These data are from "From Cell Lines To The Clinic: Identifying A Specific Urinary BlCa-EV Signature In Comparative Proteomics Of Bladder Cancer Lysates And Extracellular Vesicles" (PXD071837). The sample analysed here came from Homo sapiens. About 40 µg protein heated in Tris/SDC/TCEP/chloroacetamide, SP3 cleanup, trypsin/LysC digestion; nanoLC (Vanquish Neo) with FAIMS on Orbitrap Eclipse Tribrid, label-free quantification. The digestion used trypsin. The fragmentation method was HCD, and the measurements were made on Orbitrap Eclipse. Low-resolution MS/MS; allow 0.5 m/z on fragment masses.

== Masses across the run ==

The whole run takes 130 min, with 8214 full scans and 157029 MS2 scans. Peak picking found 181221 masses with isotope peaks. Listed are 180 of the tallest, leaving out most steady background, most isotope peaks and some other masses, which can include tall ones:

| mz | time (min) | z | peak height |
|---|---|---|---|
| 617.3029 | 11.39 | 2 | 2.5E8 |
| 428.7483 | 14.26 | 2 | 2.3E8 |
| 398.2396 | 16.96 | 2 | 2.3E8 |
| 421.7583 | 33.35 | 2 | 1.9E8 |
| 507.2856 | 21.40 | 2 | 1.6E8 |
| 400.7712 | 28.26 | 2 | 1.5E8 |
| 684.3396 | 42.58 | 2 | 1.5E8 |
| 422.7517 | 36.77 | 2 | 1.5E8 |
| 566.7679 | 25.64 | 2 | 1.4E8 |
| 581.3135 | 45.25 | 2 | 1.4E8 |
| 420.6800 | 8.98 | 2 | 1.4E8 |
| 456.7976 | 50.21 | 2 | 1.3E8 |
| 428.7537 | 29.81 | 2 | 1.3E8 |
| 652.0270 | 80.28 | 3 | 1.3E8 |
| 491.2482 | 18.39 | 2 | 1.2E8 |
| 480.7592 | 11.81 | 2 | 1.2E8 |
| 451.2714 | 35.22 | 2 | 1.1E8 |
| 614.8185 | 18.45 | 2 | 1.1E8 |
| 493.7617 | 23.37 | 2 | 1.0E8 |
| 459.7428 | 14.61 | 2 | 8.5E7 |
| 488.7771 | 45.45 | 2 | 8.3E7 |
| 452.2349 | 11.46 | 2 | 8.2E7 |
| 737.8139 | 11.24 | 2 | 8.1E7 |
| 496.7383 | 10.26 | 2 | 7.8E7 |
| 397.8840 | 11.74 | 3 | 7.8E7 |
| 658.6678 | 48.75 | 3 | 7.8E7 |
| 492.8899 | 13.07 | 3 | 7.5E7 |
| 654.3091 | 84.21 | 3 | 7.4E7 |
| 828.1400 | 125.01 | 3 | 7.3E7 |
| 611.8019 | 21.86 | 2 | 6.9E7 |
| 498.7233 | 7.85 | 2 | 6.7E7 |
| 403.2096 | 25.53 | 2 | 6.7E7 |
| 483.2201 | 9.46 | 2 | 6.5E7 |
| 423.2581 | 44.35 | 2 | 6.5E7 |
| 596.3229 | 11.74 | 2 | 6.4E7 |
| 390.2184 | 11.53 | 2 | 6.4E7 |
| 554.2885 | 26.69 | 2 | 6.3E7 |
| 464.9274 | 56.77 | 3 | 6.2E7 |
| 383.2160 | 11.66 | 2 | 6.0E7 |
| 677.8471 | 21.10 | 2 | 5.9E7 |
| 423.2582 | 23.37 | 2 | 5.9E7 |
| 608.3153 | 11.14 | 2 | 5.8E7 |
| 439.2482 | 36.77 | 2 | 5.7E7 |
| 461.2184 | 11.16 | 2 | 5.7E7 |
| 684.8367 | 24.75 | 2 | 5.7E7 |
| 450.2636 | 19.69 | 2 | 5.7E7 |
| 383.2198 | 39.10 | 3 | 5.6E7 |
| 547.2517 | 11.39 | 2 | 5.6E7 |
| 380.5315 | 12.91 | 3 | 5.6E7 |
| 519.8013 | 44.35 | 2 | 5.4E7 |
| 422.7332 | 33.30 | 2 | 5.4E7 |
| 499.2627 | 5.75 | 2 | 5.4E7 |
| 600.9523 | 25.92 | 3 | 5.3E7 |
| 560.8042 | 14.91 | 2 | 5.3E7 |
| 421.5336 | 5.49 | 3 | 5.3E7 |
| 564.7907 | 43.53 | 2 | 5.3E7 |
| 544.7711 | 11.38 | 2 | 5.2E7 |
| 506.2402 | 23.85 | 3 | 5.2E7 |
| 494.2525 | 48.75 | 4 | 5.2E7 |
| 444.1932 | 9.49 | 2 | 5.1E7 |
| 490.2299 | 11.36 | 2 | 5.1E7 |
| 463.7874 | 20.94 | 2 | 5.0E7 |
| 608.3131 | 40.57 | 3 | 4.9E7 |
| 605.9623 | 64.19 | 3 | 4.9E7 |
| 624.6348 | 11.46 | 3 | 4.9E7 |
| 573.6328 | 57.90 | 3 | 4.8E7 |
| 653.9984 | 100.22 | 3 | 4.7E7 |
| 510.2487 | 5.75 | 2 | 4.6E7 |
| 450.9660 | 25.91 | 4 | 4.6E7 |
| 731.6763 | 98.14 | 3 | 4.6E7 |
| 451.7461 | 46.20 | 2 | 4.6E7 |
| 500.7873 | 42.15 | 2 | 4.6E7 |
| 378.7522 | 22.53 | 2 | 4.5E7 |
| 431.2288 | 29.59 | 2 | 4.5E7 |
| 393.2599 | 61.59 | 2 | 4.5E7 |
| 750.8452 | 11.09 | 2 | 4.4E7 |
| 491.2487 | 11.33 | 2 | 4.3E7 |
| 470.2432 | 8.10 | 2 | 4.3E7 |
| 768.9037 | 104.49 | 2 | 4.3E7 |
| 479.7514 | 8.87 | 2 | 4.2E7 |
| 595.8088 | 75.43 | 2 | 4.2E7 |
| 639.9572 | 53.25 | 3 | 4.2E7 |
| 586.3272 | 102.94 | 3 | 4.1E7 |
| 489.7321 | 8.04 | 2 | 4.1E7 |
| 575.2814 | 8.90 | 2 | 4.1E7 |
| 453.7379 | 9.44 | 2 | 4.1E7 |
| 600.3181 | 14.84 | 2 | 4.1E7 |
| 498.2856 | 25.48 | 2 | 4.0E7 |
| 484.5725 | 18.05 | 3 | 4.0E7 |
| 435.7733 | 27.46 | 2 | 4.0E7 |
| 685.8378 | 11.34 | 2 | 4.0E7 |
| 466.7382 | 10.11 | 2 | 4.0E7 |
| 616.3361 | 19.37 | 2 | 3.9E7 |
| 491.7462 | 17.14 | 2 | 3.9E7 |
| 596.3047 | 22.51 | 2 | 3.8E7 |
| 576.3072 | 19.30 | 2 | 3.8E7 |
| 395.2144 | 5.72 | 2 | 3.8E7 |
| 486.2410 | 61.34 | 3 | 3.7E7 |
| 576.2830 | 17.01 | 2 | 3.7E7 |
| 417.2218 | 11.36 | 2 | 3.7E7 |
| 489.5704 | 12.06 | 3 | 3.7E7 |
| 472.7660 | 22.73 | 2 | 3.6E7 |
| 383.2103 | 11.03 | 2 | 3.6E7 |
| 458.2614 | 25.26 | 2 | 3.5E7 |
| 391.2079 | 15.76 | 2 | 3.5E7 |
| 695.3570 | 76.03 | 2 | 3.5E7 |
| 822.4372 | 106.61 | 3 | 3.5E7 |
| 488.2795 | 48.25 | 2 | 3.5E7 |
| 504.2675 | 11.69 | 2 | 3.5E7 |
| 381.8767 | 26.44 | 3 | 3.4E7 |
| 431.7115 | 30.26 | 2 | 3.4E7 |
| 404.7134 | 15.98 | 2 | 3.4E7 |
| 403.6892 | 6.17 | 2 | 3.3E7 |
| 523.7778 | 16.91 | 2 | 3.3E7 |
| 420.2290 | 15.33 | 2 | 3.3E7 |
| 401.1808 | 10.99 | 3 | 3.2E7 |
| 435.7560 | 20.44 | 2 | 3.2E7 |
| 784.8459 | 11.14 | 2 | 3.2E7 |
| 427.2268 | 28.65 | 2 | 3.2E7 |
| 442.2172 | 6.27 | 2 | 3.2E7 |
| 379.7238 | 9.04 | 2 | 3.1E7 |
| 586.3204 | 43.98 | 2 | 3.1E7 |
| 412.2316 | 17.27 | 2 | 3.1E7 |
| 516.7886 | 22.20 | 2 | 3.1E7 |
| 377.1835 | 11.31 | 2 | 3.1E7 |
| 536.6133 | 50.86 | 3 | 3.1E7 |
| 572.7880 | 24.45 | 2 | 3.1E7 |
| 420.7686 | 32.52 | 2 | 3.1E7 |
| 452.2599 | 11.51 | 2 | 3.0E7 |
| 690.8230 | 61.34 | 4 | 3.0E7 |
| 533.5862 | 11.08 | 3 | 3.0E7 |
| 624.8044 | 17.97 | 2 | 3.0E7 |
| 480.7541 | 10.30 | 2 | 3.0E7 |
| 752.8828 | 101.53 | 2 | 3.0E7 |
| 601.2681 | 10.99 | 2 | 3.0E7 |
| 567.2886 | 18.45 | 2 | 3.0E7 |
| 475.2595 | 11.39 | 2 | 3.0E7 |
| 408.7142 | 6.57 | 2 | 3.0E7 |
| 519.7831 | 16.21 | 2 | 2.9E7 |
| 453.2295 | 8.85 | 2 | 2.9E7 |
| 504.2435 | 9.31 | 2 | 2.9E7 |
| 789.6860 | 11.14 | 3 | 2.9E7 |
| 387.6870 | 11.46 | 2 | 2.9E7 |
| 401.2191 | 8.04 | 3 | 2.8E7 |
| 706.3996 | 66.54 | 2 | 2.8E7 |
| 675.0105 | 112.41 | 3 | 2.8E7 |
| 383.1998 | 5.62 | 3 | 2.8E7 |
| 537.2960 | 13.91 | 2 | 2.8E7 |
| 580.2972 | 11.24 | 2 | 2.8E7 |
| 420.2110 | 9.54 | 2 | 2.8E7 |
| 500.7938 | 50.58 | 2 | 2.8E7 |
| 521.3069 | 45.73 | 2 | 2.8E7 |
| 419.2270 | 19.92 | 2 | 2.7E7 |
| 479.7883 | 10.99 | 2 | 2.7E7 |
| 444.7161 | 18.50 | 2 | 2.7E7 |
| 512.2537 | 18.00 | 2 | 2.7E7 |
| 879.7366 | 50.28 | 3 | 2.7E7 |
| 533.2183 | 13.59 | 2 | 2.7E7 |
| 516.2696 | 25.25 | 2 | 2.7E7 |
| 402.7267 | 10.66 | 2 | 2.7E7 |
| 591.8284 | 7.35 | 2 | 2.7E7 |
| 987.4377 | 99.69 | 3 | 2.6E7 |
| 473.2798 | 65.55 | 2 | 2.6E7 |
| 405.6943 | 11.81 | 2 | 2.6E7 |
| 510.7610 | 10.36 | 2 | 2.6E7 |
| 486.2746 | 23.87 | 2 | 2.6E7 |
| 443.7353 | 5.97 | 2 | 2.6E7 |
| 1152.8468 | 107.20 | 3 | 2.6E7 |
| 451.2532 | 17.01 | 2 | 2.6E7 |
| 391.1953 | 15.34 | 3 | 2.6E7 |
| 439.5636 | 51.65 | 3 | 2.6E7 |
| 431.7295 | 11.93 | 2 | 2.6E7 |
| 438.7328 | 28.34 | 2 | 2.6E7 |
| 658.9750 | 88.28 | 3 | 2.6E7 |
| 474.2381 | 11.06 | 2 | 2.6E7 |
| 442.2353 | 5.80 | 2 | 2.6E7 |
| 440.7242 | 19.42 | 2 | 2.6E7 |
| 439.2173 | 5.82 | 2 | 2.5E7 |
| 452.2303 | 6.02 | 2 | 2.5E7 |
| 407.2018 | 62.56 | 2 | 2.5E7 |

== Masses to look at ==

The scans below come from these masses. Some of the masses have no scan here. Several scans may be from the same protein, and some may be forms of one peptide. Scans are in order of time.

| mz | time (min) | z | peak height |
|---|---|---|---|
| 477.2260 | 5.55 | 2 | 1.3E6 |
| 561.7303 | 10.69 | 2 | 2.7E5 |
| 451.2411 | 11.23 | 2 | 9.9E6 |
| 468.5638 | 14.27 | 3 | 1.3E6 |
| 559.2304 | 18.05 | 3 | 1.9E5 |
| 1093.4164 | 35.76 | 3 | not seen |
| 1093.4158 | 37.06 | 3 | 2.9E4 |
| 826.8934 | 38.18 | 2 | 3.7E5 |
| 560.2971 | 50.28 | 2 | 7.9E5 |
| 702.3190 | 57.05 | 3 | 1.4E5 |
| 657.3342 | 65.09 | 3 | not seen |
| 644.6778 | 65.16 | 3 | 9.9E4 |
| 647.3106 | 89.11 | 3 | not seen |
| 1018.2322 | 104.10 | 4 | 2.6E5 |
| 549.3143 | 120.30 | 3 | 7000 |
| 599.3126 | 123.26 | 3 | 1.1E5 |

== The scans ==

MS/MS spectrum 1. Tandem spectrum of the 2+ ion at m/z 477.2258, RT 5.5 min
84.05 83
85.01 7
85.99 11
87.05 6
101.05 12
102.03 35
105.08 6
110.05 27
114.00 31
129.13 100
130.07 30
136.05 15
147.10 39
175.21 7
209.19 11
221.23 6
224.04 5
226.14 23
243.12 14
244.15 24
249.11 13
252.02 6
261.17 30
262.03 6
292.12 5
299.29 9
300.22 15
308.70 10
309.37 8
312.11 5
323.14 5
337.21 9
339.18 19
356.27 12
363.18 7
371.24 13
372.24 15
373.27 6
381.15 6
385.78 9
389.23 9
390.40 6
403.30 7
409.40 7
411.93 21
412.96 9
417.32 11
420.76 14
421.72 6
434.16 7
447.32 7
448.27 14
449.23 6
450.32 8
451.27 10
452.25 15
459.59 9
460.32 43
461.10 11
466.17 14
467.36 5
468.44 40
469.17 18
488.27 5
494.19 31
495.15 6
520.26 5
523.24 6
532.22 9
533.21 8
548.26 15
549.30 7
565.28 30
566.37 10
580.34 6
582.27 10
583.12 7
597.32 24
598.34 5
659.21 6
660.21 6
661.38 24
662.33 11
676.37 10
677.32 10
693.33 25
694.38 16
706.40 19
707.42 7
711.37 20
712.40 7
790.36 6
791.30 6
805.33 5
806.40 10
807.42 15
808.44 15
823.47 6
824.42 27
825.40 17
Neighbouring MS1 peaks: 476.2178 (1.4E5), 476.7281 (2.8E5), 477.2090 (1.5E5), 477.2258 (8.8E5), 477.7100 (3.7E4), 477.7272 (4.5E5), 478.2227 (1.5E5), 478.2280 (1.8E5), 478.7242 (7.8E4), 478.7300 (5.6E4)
Interpretation: (+42.01)-AENHAQNK 0.99
Peaks accounted for: 147.10 y1 +K, 261.17 y2 +N, 389.23 y3 +Q, 460.32 y4 +A, 597.32 y5 +H, 299.29 y5^2, 711.37 y6 +N, 356.27 y6^2, 420.76 y7^2 +E, 114.00 b1 +(+42.01)-A, 243.12 b2 +E, 494.19 b4 +NH, 565.28 b5 +A, 693.33 b6 +Q, 807.42 b7 +N, 129.13 y1-H2O, 244.15 y2-NH3, 371.24 y3-H2O, 372.24 y3-NH3, 580.34 y5-NH3, 823.47 y7-NH3, 339.18 b3-H2O, 548.26 b5-NH3, 790.36 b7-NH3, 85.99 a1, 468.44 prec-H2O^2, 110.05 immonium H, 373.27 y3-NH3 13C, 495.15 b4 13C, 549.30 b5-NH3 13C, 566.37 b5 13C, 598.34 y5 13C, 712.40 y6 13C

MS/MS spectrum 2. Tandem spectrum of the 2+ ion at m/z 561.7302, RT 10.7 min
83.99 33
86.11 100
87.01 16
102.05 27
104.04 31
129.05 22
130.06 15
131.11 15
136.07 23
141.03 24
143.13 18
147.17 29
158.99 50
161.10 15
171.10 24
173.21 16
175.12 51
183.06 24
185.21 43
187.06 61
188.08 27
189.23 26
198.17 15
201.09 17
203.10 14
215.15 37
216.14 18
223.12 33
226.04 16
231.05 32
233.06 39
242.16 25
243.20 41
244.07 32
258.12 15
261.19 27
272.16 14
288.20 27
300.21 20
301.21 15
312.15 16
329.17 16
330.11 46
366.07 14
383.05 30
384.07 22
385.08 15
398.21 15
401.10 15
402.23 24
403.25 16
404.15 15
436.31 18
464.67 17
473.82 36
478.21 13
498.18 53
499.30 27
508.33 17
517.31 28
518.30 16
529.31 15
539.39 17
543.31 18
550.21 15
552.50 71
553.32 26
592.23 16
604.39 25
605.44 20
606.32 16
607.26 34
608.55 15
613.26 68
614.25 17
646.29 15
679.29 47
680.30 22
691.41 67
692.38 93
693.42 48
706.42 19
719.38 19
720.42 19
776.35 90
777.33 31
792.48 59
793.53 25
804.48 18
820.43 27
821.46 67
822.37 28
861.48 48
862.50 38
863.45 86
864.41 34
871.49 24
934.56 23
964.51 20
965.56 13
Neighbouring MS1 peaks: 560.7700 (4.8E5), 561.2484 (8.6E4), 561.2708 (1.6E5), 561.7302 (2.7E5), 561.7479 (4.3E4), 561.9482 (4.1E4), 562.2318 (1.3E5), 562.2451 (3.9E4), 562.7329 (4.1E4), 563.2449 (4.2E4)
Interpretation: ASTSYDYC(+57.02)R 0.99
Peaks accounted for: 175.12 y1 +R, 498.18 y3 +YC(+57.02), 613.26 y4 +D, 776.35 y5 +Y, 863.45 y6 +S, 964.51 y7 +T, 158.99 b2 +AS, 141.03 b2-H2O, 242.16 b3-H2O, 329.17 b4-H2O, 607.26 b6-H2O, 131.11 a2, 552.50 prec-H2O^2, 136.07 immonium Y, 614.25 y4 13C, 777.33 y5 13C, 864.41 y6 13C, 965.56 y7 13C

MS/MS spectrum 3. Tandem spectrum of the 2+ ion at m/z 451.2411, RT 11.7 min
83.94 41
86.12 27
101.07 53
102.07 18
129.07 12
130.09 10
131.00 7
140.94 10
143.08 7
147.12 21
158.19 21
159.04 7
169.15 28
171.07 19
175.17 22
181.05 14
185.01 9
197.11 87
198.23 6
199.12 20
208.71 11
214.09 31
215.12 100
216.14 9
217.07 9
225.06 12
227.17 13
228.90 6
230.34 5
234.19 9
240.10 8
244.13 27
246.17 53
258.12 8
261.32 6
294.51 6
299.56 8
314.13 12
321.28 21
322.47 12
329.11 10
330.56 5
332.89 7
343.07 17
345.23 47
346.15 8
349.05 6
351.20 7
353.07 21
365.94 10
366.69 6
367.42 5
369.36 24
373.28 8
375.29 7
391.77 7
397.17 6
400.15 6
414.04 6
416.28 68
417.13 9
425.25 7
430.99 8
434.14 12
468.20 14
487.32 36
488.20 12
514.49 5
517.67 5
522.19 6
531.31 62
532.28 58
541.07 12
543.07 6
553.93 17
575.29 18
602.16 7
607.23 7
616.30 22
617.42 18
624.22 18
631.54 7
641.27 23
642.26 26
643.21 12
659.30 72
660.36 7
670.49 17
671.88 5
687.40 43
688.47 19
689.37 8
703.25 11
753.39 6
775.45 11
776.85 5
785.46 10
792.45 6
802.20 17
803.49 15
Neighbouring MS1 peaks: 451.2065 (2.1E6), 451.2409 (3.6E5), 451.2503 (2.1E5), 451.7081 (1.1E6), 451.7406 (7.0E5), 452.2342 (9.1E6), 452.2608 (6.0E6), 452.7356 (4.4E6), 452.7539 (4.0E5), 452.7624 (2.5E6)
Interpretation: EIQDAVAR 0.90
Peaks accounted for: 175.17 y1 +R, 246.17 y2 +A, 345.23 y3 +V, 416.28 y4 +A, 208.71 y4^2, 531.31 y5 +D, 659.30 y6 +Q, 225.06 b2-H2O, 468.20 b4-H2O, 215.12 a2, 86.12 immonium L/I, 417.13 y4 13C, 660.36 y6 13C

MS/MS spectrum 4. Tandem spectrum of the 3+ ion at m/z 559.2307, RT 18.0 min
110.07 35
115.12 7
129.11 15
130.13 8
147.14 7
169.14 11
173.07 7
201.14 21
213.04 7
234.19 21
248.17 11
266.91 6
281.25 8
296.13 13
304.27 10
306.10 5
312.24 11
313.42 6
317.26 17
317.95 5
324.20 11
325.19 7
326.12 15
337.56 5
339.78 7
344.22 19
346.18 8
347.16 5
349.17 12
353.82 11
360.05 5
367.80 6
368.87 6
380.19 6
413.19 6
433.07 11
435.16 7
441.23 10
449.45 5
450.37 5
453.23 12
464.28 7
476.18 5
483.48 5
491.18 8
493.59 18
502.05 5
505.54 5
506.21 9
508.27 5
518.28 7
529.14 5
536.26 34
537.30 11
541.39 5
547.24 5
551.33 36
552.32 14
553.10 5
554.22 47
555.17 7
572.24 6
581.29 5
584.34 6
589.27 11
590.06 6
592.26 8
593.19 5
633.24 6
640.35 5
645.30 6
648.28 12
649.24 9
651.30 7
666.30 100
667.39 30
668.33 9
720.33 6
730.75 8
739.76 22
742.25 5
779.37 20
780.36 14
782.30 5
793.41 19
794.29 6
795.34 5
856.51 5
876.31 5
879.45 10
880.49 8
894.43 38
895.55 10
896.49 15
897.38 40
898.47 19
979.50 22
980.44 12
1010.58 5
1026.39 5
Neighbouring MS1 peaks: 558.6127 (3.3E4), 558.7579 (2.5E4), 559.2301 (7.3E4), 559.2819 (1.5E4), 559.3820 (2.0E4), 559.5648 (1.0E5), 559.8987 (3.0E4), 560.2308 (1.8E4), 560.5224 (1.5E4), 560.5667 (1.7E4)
Interpretation: EGHETPMDIDSDDSK 0.99
Peaks accounted for: 147.14 y1 +K, 234.19 y2 +S, 349.17 y3 +D, 464.28 y4 +D, 551.33 y5 +S, 666.30 y6 +D, 779.37 y7 +I, 894.43 y8 +D, 324.20 b3 +EGH, 453.23 b4 +E, 554.22 b5 +T, 651.30 b6 +P, 326.12 b6^2, 782.30 b7 +M, 897.38 b8 +D, 1010.58 b9 +I, 506.21 b9^2, 129.11 y1-H2O, 648.28 y6-H2O, 169.14 b2-H2O, 435.16 b4-H2O, 536.26 b5-H2O, 296.13 a3, 110.07 immonium H, 537.30 b5-H2O 13C, 552.32 y5 13C, 555.17 b5 13C, 667.39 y6 13C, 895.55 y8 13C, 898.47 b8 13C

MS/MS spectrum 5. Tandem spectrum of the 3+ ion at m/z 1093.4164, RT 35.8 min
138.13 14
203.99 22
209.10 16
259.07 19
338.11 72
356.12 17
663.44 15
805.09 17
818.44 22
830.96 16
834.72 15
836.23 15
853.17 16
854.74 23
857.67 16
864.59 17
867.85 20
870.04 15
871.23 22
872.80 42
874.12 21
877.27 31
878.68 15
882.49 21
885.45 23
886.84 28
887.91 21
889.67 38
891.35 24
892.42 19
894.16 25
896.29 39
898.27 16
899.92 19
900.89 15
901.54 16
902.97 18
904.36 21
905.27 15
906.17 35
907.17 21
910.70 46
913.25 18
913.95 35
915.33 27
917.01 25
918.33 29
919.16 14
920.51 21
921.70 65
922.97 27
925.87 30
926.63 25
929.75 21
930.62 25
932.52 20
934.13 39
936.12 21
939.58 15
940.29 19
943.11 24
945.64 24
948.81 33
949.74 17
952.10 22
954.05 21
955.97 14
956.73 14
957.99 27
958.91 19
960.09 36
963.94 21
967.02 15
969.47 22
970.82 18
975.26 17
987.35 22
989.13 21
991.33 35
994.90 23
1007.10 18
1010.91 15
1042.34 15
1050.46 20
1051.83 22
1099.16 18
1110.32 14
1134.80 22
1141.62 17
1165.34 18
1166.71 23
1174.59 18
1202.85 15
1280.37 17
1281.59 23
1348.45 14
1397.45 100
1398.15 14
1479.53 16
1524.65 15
Interpretation: NQEMEEGGEEEHGEGEEEEGDREEEEEK 0.60
Peaks accounted for: 663.44 y5, 940.29 y16^2, 1202.85 y20^2, 818.44 b7, 872.80 b23^3, 987.35 b9-NH3, 877.27 b16-H2O^2 or y23-H2O^3

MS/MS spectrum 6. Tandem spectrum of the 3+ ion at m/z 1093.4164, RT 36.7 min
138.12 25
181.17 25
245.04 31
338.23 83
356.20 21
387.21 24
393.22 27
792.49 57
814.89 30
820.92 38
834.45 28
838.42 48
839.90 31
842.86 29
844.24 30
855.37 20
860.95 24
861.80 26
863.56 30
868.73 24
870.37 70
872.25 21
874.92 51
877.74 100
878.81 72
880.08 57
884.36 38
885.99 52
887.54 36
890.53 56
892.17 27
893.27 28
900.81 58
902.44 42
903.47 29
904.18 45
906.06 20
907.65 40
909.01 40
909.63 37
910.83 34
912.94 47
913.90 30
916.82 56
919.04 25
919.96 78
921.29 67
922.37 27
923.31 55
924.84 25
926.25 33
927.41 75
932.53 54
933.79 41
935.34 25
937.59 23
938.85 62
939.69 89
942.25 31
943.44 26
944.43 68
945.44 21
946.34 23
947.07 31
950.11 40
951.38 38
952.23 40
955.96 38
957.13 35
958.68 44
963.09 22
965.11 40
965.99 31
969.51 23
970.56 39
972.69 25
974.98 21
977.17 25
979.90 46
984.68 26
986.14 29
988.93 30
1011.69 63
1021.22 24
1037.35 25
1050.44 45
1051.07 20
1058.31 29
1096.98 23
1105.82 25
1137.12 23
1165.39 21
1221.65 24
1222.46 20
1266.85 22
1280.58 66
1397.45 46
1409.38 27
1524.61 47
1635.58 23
Interpretation: NQEMEEGGEEEHGEGEEEEGDREEEEEK 0.60
Peaks accounted for: 792.49 y6, 926.25 y24^3, 387.21 y3-H2O

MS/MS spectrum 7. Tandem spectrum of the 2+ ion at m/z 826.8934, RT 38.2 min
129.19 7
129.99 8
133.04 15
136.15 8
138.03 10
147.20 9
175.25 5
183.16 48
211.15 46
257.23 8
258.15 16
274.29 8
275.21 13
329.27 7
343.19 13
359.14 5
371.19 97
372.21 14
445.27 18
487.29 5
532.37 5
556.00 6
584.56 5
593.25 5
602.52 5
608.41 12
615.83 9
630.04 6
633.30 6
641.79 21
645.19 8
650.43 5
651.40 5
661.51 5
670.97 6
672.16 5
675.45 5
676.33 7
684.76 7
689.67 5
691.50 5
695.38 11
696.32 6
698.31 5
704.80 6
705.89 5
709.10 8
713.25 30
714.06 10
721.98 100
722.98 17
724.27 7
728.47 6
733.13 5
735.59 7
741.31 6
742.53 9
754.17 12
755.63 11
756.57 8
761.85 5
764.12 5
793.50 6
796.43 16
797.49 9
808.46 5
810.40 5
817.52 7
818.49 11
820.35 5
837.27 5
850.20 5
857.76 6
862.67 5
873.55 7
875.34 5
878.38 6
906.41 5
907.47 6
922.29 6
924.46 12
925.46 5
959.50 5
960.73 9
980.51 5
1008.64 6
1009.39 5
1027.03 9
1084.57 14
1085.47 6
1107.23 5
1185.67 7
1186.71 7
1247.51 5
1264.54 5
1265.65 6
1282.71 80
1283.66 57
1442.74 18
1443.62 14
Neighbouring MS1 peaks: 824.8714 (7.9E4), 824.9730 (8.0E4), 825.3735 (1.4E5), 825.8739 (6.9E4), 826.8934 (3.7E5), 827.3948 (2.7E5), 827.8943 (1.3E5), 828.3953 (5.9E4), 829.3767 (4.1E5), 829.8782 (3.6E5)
Interpretation: PIC(+57.02)PTC(+57.02)QTSYGIQK 0.99
Peaks accounted for: 147.20 y1 +K, 275.21 y2 +Q, 445.27 y4 +GI, 608.41 y5 +Y, 695.38 y6 +S, 796.43 y7 +T, 924.46 y8 +Q, 1084.57 y9 +C(+57.02), 1185.67 y10 +T, 593.25 y10^2, 1282.71 y11 +P, 641.79 y11^2, 1442.74 y12 +C(+57.02), 721.98 y12^2, 211.15 b2 +PI, 371.19 b3 +C(+57.02), 129.19 y1-H2O, 257.23 y2-H2O, 258.15 y2-NH3, 906.41 y8-H2O, 907.47 y8-NH3, 1264.54 y11-H2O, 1247.51 b11-H2O, 183.16 a2, 343.19 a3, 136.15 immonium Y, 372.21 b3 13C, 696.32 y6 13C, 797.49 y7 13C, 925.46 y8 13C, 1085.47 y9 13C, 1283.66 y11 13C, 1443.62 y12 13C

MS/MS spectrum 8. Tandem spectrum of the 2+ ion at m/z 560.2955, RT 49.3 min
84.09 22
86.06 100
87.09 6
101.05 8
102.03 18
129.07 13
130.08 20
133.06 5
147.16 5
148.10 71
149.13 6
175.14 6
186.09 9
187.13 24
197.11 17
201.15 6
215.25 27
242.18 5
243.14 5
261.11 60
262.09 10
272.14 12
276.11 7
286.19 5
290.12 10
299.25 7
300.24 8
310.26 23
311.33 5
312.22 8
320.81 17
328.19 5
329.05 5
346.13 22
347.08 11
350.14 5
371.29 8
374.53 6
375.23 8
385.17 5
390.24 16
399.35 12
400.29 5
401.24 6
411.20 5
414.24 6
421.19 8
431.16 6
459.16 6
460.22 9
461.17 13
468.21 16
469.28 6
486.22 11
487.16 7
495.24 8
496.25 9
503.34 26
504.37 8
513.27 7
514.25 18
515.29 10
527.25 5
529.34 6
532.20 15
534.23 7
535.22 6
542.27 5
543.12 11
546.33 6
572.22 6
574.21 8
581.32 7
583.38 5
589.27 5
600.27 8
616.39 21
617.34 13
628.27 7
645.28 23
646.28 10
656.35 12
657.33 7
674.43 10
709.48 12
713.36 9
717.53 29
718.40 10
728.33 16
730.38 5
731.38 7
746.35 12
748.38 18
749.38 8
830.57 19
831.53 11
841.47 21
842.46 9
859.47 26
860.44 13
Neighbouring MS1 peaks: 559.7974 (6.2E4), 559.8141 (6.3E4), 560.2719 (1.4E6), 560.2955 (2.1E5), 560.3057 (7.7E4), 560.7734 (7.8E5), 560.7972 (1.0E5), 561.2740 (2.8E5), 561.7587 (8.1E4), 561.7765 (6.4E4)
Interpretation: EC(+57.02)LTLLSQR 0.75; or M(+15.99)LENLLSQR 0.15
The evidence is split between these peptides.
Peaks accounted for (best match): 175.14 y1 +R, 390.24 y3 +SQ, 503.34 y4 +L, 616.39 y5 +L, 717.53 y6 +T, 830.57 y7 +L, 290.12 b2 +EC(+57.02), 730.38 b6, 286.19 y2-NH3, 272.14 b2-H2O, 385.17 b3-H2O, 486.22 b4-H2O, 102.03 a1, 375.23 a3, 86.06 immonium L/I, 718.40 y6 13C, 831.53 y7 13C

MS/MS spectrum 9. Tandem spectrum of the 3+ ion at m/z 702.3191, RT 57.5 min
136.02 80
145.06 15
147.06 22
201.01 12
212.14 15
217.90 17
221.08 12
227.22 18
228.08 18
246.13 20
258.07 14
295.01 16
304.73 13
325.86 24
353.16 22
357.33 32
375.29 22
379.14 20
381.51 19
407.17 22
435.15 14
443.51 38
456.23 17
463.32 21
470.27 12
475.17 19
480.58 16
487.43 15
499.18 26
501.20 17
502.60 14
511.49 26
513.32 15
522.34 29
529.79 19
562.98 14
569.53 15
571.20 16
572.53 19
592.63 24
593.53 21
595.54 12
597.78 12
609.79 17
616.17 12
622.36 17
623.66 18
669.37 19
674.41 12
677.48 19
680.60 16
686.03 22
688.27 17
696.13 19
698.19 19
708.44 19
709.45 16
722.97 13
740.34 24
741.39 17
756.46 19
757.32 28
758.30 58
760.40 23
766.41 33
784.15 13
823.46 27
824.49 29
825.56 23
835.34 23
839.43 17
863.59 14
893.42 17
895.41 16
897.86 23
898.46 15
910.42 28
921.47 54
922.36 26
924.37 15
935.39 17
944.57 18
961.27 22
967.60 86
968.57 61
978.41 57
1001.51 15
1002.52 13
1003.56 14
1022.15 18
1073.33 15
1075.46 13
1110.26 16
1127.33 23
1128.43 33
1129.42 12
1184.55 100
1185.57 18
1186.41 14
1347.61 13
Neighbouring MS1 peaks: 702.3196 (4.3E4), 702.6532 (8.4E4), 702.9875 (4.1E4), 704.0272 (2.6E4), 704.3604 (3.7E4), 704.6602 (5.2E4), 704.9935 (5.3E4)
Interpretation: VRGPC(+57.02)STYGC(+57.02)GSDSVFEVK 0.99
Peaks accounted for: 147.06 y1 +K, 246.13 y2 +V, 375.29 y3 +E, 522.34 y4 +F, 708.44 y6 +SV, 823.46 y7 +D, 910.42 y8 +S, 967.60 y9 +G, 1184.55 y11 +GC(+57.02), 1347.61 y12 +Y, 674.41 y12^2, 1003.56 y18^2, 758.30 b7, 921.47 b8 +Y, 978.41 b9 +G, 740.34 b7-H2O, 893.42 y8-NH3 or a8, 136.02 immonium Y, 922.36 b8 13C, 968.57 y9 13C, 1185.57 y11 13C

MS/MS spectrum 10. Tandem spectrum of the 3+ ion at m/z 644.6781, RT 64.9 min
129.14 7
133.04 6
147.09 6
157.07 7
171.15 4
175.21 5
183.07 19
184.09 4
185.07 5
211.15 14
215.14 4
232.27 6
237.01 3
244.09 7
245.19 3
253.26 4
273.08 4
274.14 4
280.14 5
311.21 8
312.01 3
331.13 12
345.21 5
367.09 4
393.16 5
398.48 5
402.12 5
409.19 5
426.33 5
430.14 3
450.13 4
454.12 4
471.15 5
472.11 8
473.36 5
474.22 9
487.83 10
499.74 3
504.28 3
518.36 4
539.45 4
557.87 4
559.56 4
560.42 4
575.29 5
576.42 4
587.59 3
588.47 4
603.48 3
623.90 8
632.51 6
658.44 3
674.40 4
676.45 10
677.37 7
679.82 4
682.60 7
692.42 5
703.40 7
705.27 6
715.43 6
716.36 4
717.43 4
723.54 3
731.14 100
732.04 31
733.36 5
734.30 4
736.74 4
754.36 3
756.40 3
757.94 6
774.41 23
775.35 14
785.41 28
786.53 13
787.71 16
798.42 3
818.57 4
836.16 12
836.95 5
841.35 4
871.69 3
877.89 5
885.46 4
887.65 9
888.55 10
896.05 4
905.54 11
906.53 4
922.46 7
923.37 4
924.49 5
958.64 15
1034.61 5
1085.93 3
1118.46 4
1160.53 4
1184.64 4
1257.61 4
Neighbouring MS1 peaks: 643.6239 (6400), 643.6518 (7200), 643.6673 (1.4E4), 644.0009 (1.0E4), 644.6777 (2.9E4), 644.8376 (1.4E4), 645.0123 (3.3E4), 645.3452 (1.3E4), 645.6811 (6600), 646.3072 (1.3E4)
Interpretation: SSSPLPTVQLHPQSPTAGK 0.99
Peaks accounted for: 473.36 y5, 785.41 y8 +PQS, 922.46 y9 +H, 518.36 y10^2 +L, 731.14 y14^2, 487.83 y14^3, 787.71 y15^2 +L, 836.16 y16^2 +P, 175.21 b2 +SS, 472.11 b5 +SPL, 905.54 y9-NH3, 157.07 b2-H2O, 331.13 a4, 786.53 y8 13C, 906.53 y9-NH3 13C, 923.37 y9 13C

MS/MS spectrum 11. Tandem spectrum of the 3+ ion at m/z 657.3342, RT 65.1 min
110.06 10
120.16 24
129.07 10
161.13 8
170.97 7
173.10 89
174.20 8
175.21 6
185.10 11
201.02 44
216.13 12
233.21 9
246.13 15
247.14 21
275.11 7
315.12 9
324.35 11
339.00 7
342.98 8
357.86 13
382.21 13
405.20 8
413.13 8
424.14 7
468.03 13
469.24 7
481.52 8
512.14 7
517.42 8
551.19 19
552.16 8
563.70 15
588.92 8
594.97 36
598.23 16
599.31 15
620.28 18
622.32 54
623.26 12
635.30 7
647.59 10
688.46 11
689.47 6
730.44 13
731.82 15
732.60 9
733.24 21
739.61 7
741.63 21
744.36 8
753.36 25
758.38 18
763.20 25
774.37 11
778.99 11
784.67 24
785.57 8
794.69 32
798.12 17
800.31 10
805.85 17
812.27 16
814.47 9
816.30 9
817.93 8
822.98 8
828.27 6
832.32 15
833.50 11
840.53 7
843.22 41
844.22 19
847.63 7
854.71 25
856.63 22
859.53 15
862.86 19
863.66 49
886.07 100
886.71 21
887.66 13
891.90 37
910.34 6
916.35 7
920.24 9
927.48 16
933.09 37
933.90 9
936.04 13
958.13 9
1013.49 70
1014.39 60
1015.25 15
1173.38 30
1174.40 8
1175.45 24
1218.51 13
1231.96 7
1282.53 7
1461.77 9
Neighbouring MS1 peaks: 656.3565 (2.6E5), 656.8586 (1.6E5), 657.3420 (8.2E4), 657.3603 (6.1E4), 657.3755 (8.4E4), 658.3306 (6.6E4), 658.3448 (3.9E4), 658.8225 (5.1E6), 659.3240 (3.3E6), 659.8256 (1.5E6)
Interpretation: LGIAYLYNEGLSVSDEAR 0.35
Peaks accounted for: 246.13 y2 +AR, 763.20 y7, 382.21 y7^2, 933.09 y9 +GL, 588.92 y11^2 +NE, 170.97 b2 +LG, 647.59 b12^2, 862.86 b16^2, 916.35 y9-NH3, 688.46 b13-H2O^2, 731.82 b14-H2O^2, 933.90 y9 13C

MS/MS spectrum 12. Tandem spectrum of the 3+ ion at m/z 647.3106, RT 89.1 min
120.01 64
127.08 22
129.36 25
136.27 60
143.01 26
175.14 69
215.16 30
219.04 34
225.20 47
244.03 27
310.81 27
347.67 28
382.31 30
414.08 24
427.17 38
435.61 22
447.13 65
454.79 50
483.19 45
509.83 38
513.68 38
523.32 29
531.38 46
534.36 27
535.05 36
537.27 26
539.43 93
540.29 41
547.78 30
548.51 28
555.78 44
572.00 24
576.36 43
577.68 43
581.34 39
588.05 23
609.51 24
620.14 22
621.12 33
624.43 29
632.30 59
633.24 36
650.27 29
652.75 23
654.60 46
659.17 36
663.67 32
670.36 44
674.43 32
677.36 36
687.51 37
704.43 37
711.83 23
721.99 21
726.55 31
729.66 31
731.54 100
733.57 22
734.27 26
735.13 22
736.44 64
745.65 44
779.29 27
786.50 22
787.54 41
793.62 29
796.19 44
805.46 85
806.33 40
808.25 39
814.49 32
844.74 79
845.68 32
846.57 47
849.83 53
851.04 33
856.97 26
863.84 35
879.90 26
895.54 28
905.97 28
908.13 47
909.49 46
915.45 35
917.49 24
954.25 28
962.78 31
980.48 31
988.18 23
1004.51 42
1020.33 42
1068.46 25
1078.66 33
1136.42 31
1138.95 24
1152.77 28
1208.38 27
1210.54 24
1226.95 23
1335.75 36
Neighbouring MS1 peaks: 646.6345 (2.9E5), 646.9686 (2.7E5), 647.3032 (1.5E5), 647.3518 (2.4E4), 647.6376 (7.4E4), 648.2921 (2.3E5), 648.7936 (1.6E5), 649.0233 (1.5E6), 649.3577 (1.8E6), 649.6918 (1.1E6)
Interpretation: none found

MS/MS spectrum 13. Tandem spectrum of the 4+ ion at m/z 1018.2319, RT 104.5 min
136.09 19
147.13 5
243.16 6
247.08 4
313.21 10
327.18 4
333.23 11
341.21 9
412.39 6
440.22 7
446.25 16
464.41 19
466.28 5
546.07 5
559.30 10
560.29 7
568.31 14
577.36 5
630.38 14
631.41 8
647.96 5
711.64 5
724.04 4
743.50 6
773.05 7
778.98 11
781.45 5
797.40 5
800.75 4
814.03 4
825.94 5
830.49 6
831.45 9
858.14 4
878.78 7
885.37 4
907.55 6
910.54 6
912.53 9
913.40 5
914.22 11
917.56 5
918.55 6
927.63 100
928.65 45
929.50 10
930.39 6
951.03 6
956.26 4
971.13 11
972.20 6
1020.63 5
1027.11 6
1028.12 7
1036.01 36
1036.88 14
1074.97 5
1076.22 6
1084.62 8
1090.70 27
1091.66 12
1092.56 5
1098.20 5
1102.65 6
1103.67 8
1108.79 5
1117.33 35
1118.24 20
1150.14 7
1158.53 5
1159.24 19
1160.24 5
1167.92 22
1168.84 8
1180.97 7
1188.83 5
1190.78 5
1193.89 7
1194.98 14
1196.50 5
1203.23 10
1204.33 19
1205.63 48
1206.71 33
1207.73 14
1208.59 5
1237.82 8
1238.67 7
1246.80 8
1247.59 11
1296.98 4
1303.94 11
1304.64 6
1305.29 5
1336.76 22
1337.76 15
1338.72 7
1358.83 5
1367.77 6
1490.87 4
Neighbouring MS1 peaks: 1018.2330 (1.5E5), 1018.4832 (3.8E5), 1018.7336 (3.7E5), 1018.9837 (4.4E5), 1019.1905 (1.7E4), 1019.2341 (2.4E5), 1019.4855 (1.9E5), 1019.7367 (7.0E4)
Interpretation: LGGLVQPHDGQC(+57.02)HLNEANEYTASNQMDYPSLALLGEK 0.99
Peaks accounted for: 147.13 y1 +K, 333.23 y3 +GE, 446.25 y4 +L, 559.30 y5 +L, 630.38 y6 +A, 743.50 y7 +L, 830.49 y8 +S, 927.63 y9 +P, 464.41 y9^2, 1090.70 y10 +Y, 1205.63 y11 +D, 1336.76 y12 +M, 341.21 b4, 440.22 b5 +V, 568.31 b6 +Q, 917.56 b9 +PHD, 1102.65 b11 +GQ, 814.03 b15^2, 914.22 b17^2 +EA, 971.13 b18^2 +N, 1117.33 b20^2 +EY, 778.98 b21^3 +T, 1203.23 b22^2 +A, 831.45 b23^3 +S, 1303.94 b24^2 +N, 1367.77 b25^2 +Q, 1490.87 b27^2 +MD, 1084.62 b11-H2O, 1237.82 b23-H2O^2, 313.21 a4, 1246.80 b23^2 or b34^3, 136.09 immonium Y, 928.65 y9 13C, 1091.66 y10 13C, 1206.71 y11 13C, 1337.76 y12 13C

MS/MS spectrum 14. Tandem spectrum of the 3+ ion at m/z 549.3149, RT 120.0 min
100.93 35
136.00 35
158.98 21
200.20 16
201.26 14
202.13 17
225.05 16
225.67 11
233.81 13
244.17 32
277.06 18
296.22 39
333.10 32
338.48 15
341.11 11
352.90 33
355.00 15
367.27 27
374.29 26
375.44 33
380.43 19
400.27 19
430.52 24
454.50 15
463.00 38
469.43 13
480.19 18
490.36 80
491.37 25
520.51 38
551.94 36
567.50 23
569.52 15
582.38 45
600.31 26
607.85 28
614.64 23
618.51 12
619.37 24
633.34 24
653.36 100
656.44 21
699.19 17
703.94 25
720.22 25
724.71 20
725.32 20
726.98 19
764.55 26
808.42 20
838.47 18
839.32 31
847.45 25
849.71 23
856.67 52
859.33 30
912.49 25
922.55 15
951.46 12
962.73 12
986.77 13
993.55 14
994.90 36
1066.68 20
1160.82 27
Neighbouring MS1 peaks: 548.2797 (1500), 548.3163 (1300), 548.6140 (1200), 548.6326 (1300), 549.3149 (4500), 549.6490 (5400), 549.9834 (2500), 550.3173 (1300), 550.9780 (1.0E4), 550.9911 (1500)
Interpretation: NIIQLIINAYN(+0.98)SIR 0.98
Peaks accounted for: 375.44 y3 +SIR, 490.36 y4 +N(+0.98), 653.36 y5 +Y, 838.47 y7 +NA, 951.46 y8 +I, 341.11 b3 +NII, 469.43 b4 +Q, 582.38 b5 +L, 808.42 b7 +II, 922.55 b8 +N, 993.55 b9 +A, 200.20 a2, 136.00 immonium Y, 491.37 y4 13C

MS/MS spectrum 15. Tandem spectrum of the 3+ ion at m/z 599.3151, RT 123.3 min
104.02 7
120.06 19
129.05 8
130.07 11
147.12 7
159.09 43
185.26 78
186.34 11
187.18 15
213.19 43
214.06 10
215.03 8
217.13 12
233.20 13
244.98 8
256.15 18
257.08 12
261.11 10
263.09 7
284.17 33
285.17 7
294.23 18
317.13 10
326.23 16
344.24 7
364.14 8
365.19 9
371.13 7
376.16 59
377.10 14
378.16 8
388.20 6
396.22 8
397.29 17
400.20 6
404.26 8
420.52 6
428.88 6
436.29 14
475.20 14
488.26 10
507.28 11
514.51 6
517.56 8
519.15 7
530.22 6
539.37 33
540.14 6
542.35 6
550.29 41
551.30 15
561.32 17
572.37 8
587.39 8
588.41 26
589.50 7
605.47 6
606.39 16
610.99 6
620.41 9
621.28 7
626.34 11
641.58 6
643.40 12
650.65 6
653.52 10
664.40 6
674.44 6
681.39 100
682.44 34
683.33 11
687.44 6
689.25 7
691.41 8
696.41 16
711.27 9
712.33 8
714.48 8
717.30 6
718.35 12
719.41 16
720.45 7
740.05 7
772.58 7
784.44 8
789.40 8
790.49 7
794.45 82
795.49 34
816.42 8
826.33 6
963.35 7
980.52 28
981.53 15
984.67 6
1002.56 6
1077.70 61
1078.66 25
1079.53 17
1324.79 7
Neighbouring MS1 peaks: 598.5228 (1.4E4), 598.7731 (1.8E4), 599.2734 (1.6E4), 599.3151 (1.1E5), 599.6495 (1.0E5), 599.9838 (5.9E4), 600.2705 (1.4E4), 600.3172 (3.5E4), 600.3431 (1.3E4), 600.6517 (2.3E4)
Interpretation: IVIFDMPWLMNAAFK 0.99
Peaks accounted for: 147.12 y1 +K, 294.23 y2 +F, 365.19 y3 +A, 436.29 y4 +A, 550.29 y5 +N, 681.39 y6 +M, 794.45 y7 +L, 980.52 y8 +W, 1077.70 y9 +P, 539.37 y9^2, 213.19 b2 +IV, 326.23 b3 +I, 588.41 b5 +FD, 719.41 b6 +M, 816.42 b7 +P, 1002.56 b8 +W, 129.05 y1-H2O, 130.07 y1-NH3, 664.40 y6-NH3, 653.52 y11-H2O^2, 185.26 a2, 691.41 a6, 104.02 immonium M, 120.06 immonium F, 159.09 immonium W, 551.30 y5 13C, 589.50 b5 13C, 682.44 y6 13C, 720.45 b6 13C, 795.49 y7 13C, 981.53 y8 13C, 1078.66 y9 13C

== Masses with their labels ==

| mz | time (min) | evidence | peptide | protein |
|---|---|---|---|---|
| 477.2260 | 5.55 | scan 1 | (+42.01)-AENHAQNK | MOSPD2 |
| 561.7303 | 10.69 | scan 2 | ASTSYDYC(+57.02)R | BST2 |
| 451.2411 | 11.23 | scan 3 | EIQDAVAR | - |
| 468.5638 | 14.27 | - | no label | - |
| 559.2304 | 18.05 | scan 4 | EGHETPMDIDSDDSK | DTX3L |
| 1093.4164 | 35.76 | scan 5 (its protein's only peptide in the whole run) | NQEMEEGGEEEHGEGEEEEGDREEEEEK (uncertain) | RPGR, if the peptide is right (rests on one peptide) |
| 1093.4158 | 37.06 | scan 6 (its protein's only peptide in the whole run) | NQEMEEGGEEEHGEGEEEEGDREEEEEK (uncertain) | RPGR, if the peptide is right (rests on one peptide) |
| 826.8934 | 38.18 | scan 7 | PIC(+57.02)PTC(+57.02)QTSYGIQK | DTX3L |
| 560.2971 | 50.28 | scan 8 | EC(+57.02)LTLLSQR (uncertain) | - |
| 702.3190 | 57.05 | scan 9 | VRGPC(+57.02)STYGC(+57.02)GSDSVFEVK | PLSCR4 |
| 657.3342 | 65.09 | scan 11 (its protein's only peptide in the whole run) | LGIAYLYNEGLSVSDEAR (only a guess) | CCNF, if the peptide is right (rests on one peptide) |
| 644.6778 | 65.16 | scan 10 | SSSPLPTVQLHPQSPTAGK | PCDH7 |
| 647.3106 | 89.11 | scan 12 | no label | - |
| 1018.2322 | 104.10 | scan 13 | LGGLVQPHDGQC(+57.02)HLNEANEYTASNQMDYPSLALLGEK | ITGB5 |
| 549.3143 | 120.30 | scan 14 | NIIQLIINAYN(+0.98)SIR | ITGB5 |
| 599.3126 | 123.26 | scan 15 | IVIFDMPWLMNAAFK | MOSPD2 |

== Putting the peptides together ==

- Scans 1 and 15: 2 peptides of Motile sperm domain-containing protein 2 (MOSPD2, Q8NHP6). These scans cover residues 2-9 and 182-196 of its 518 residues.
- Scans 4 and 7: 2 peptides of E3 ubiquitin-protein ligase DTX3L (DTX3L, Q8TDB6). These scans cover residues 522-536 and 594-607 of its 740 residues.
- Scans 13 and 14: 2 peptides of Integrin beta-5 (ITGB5, P18084). These scans cover residues 289-325 and 366-379 of its 799 residues.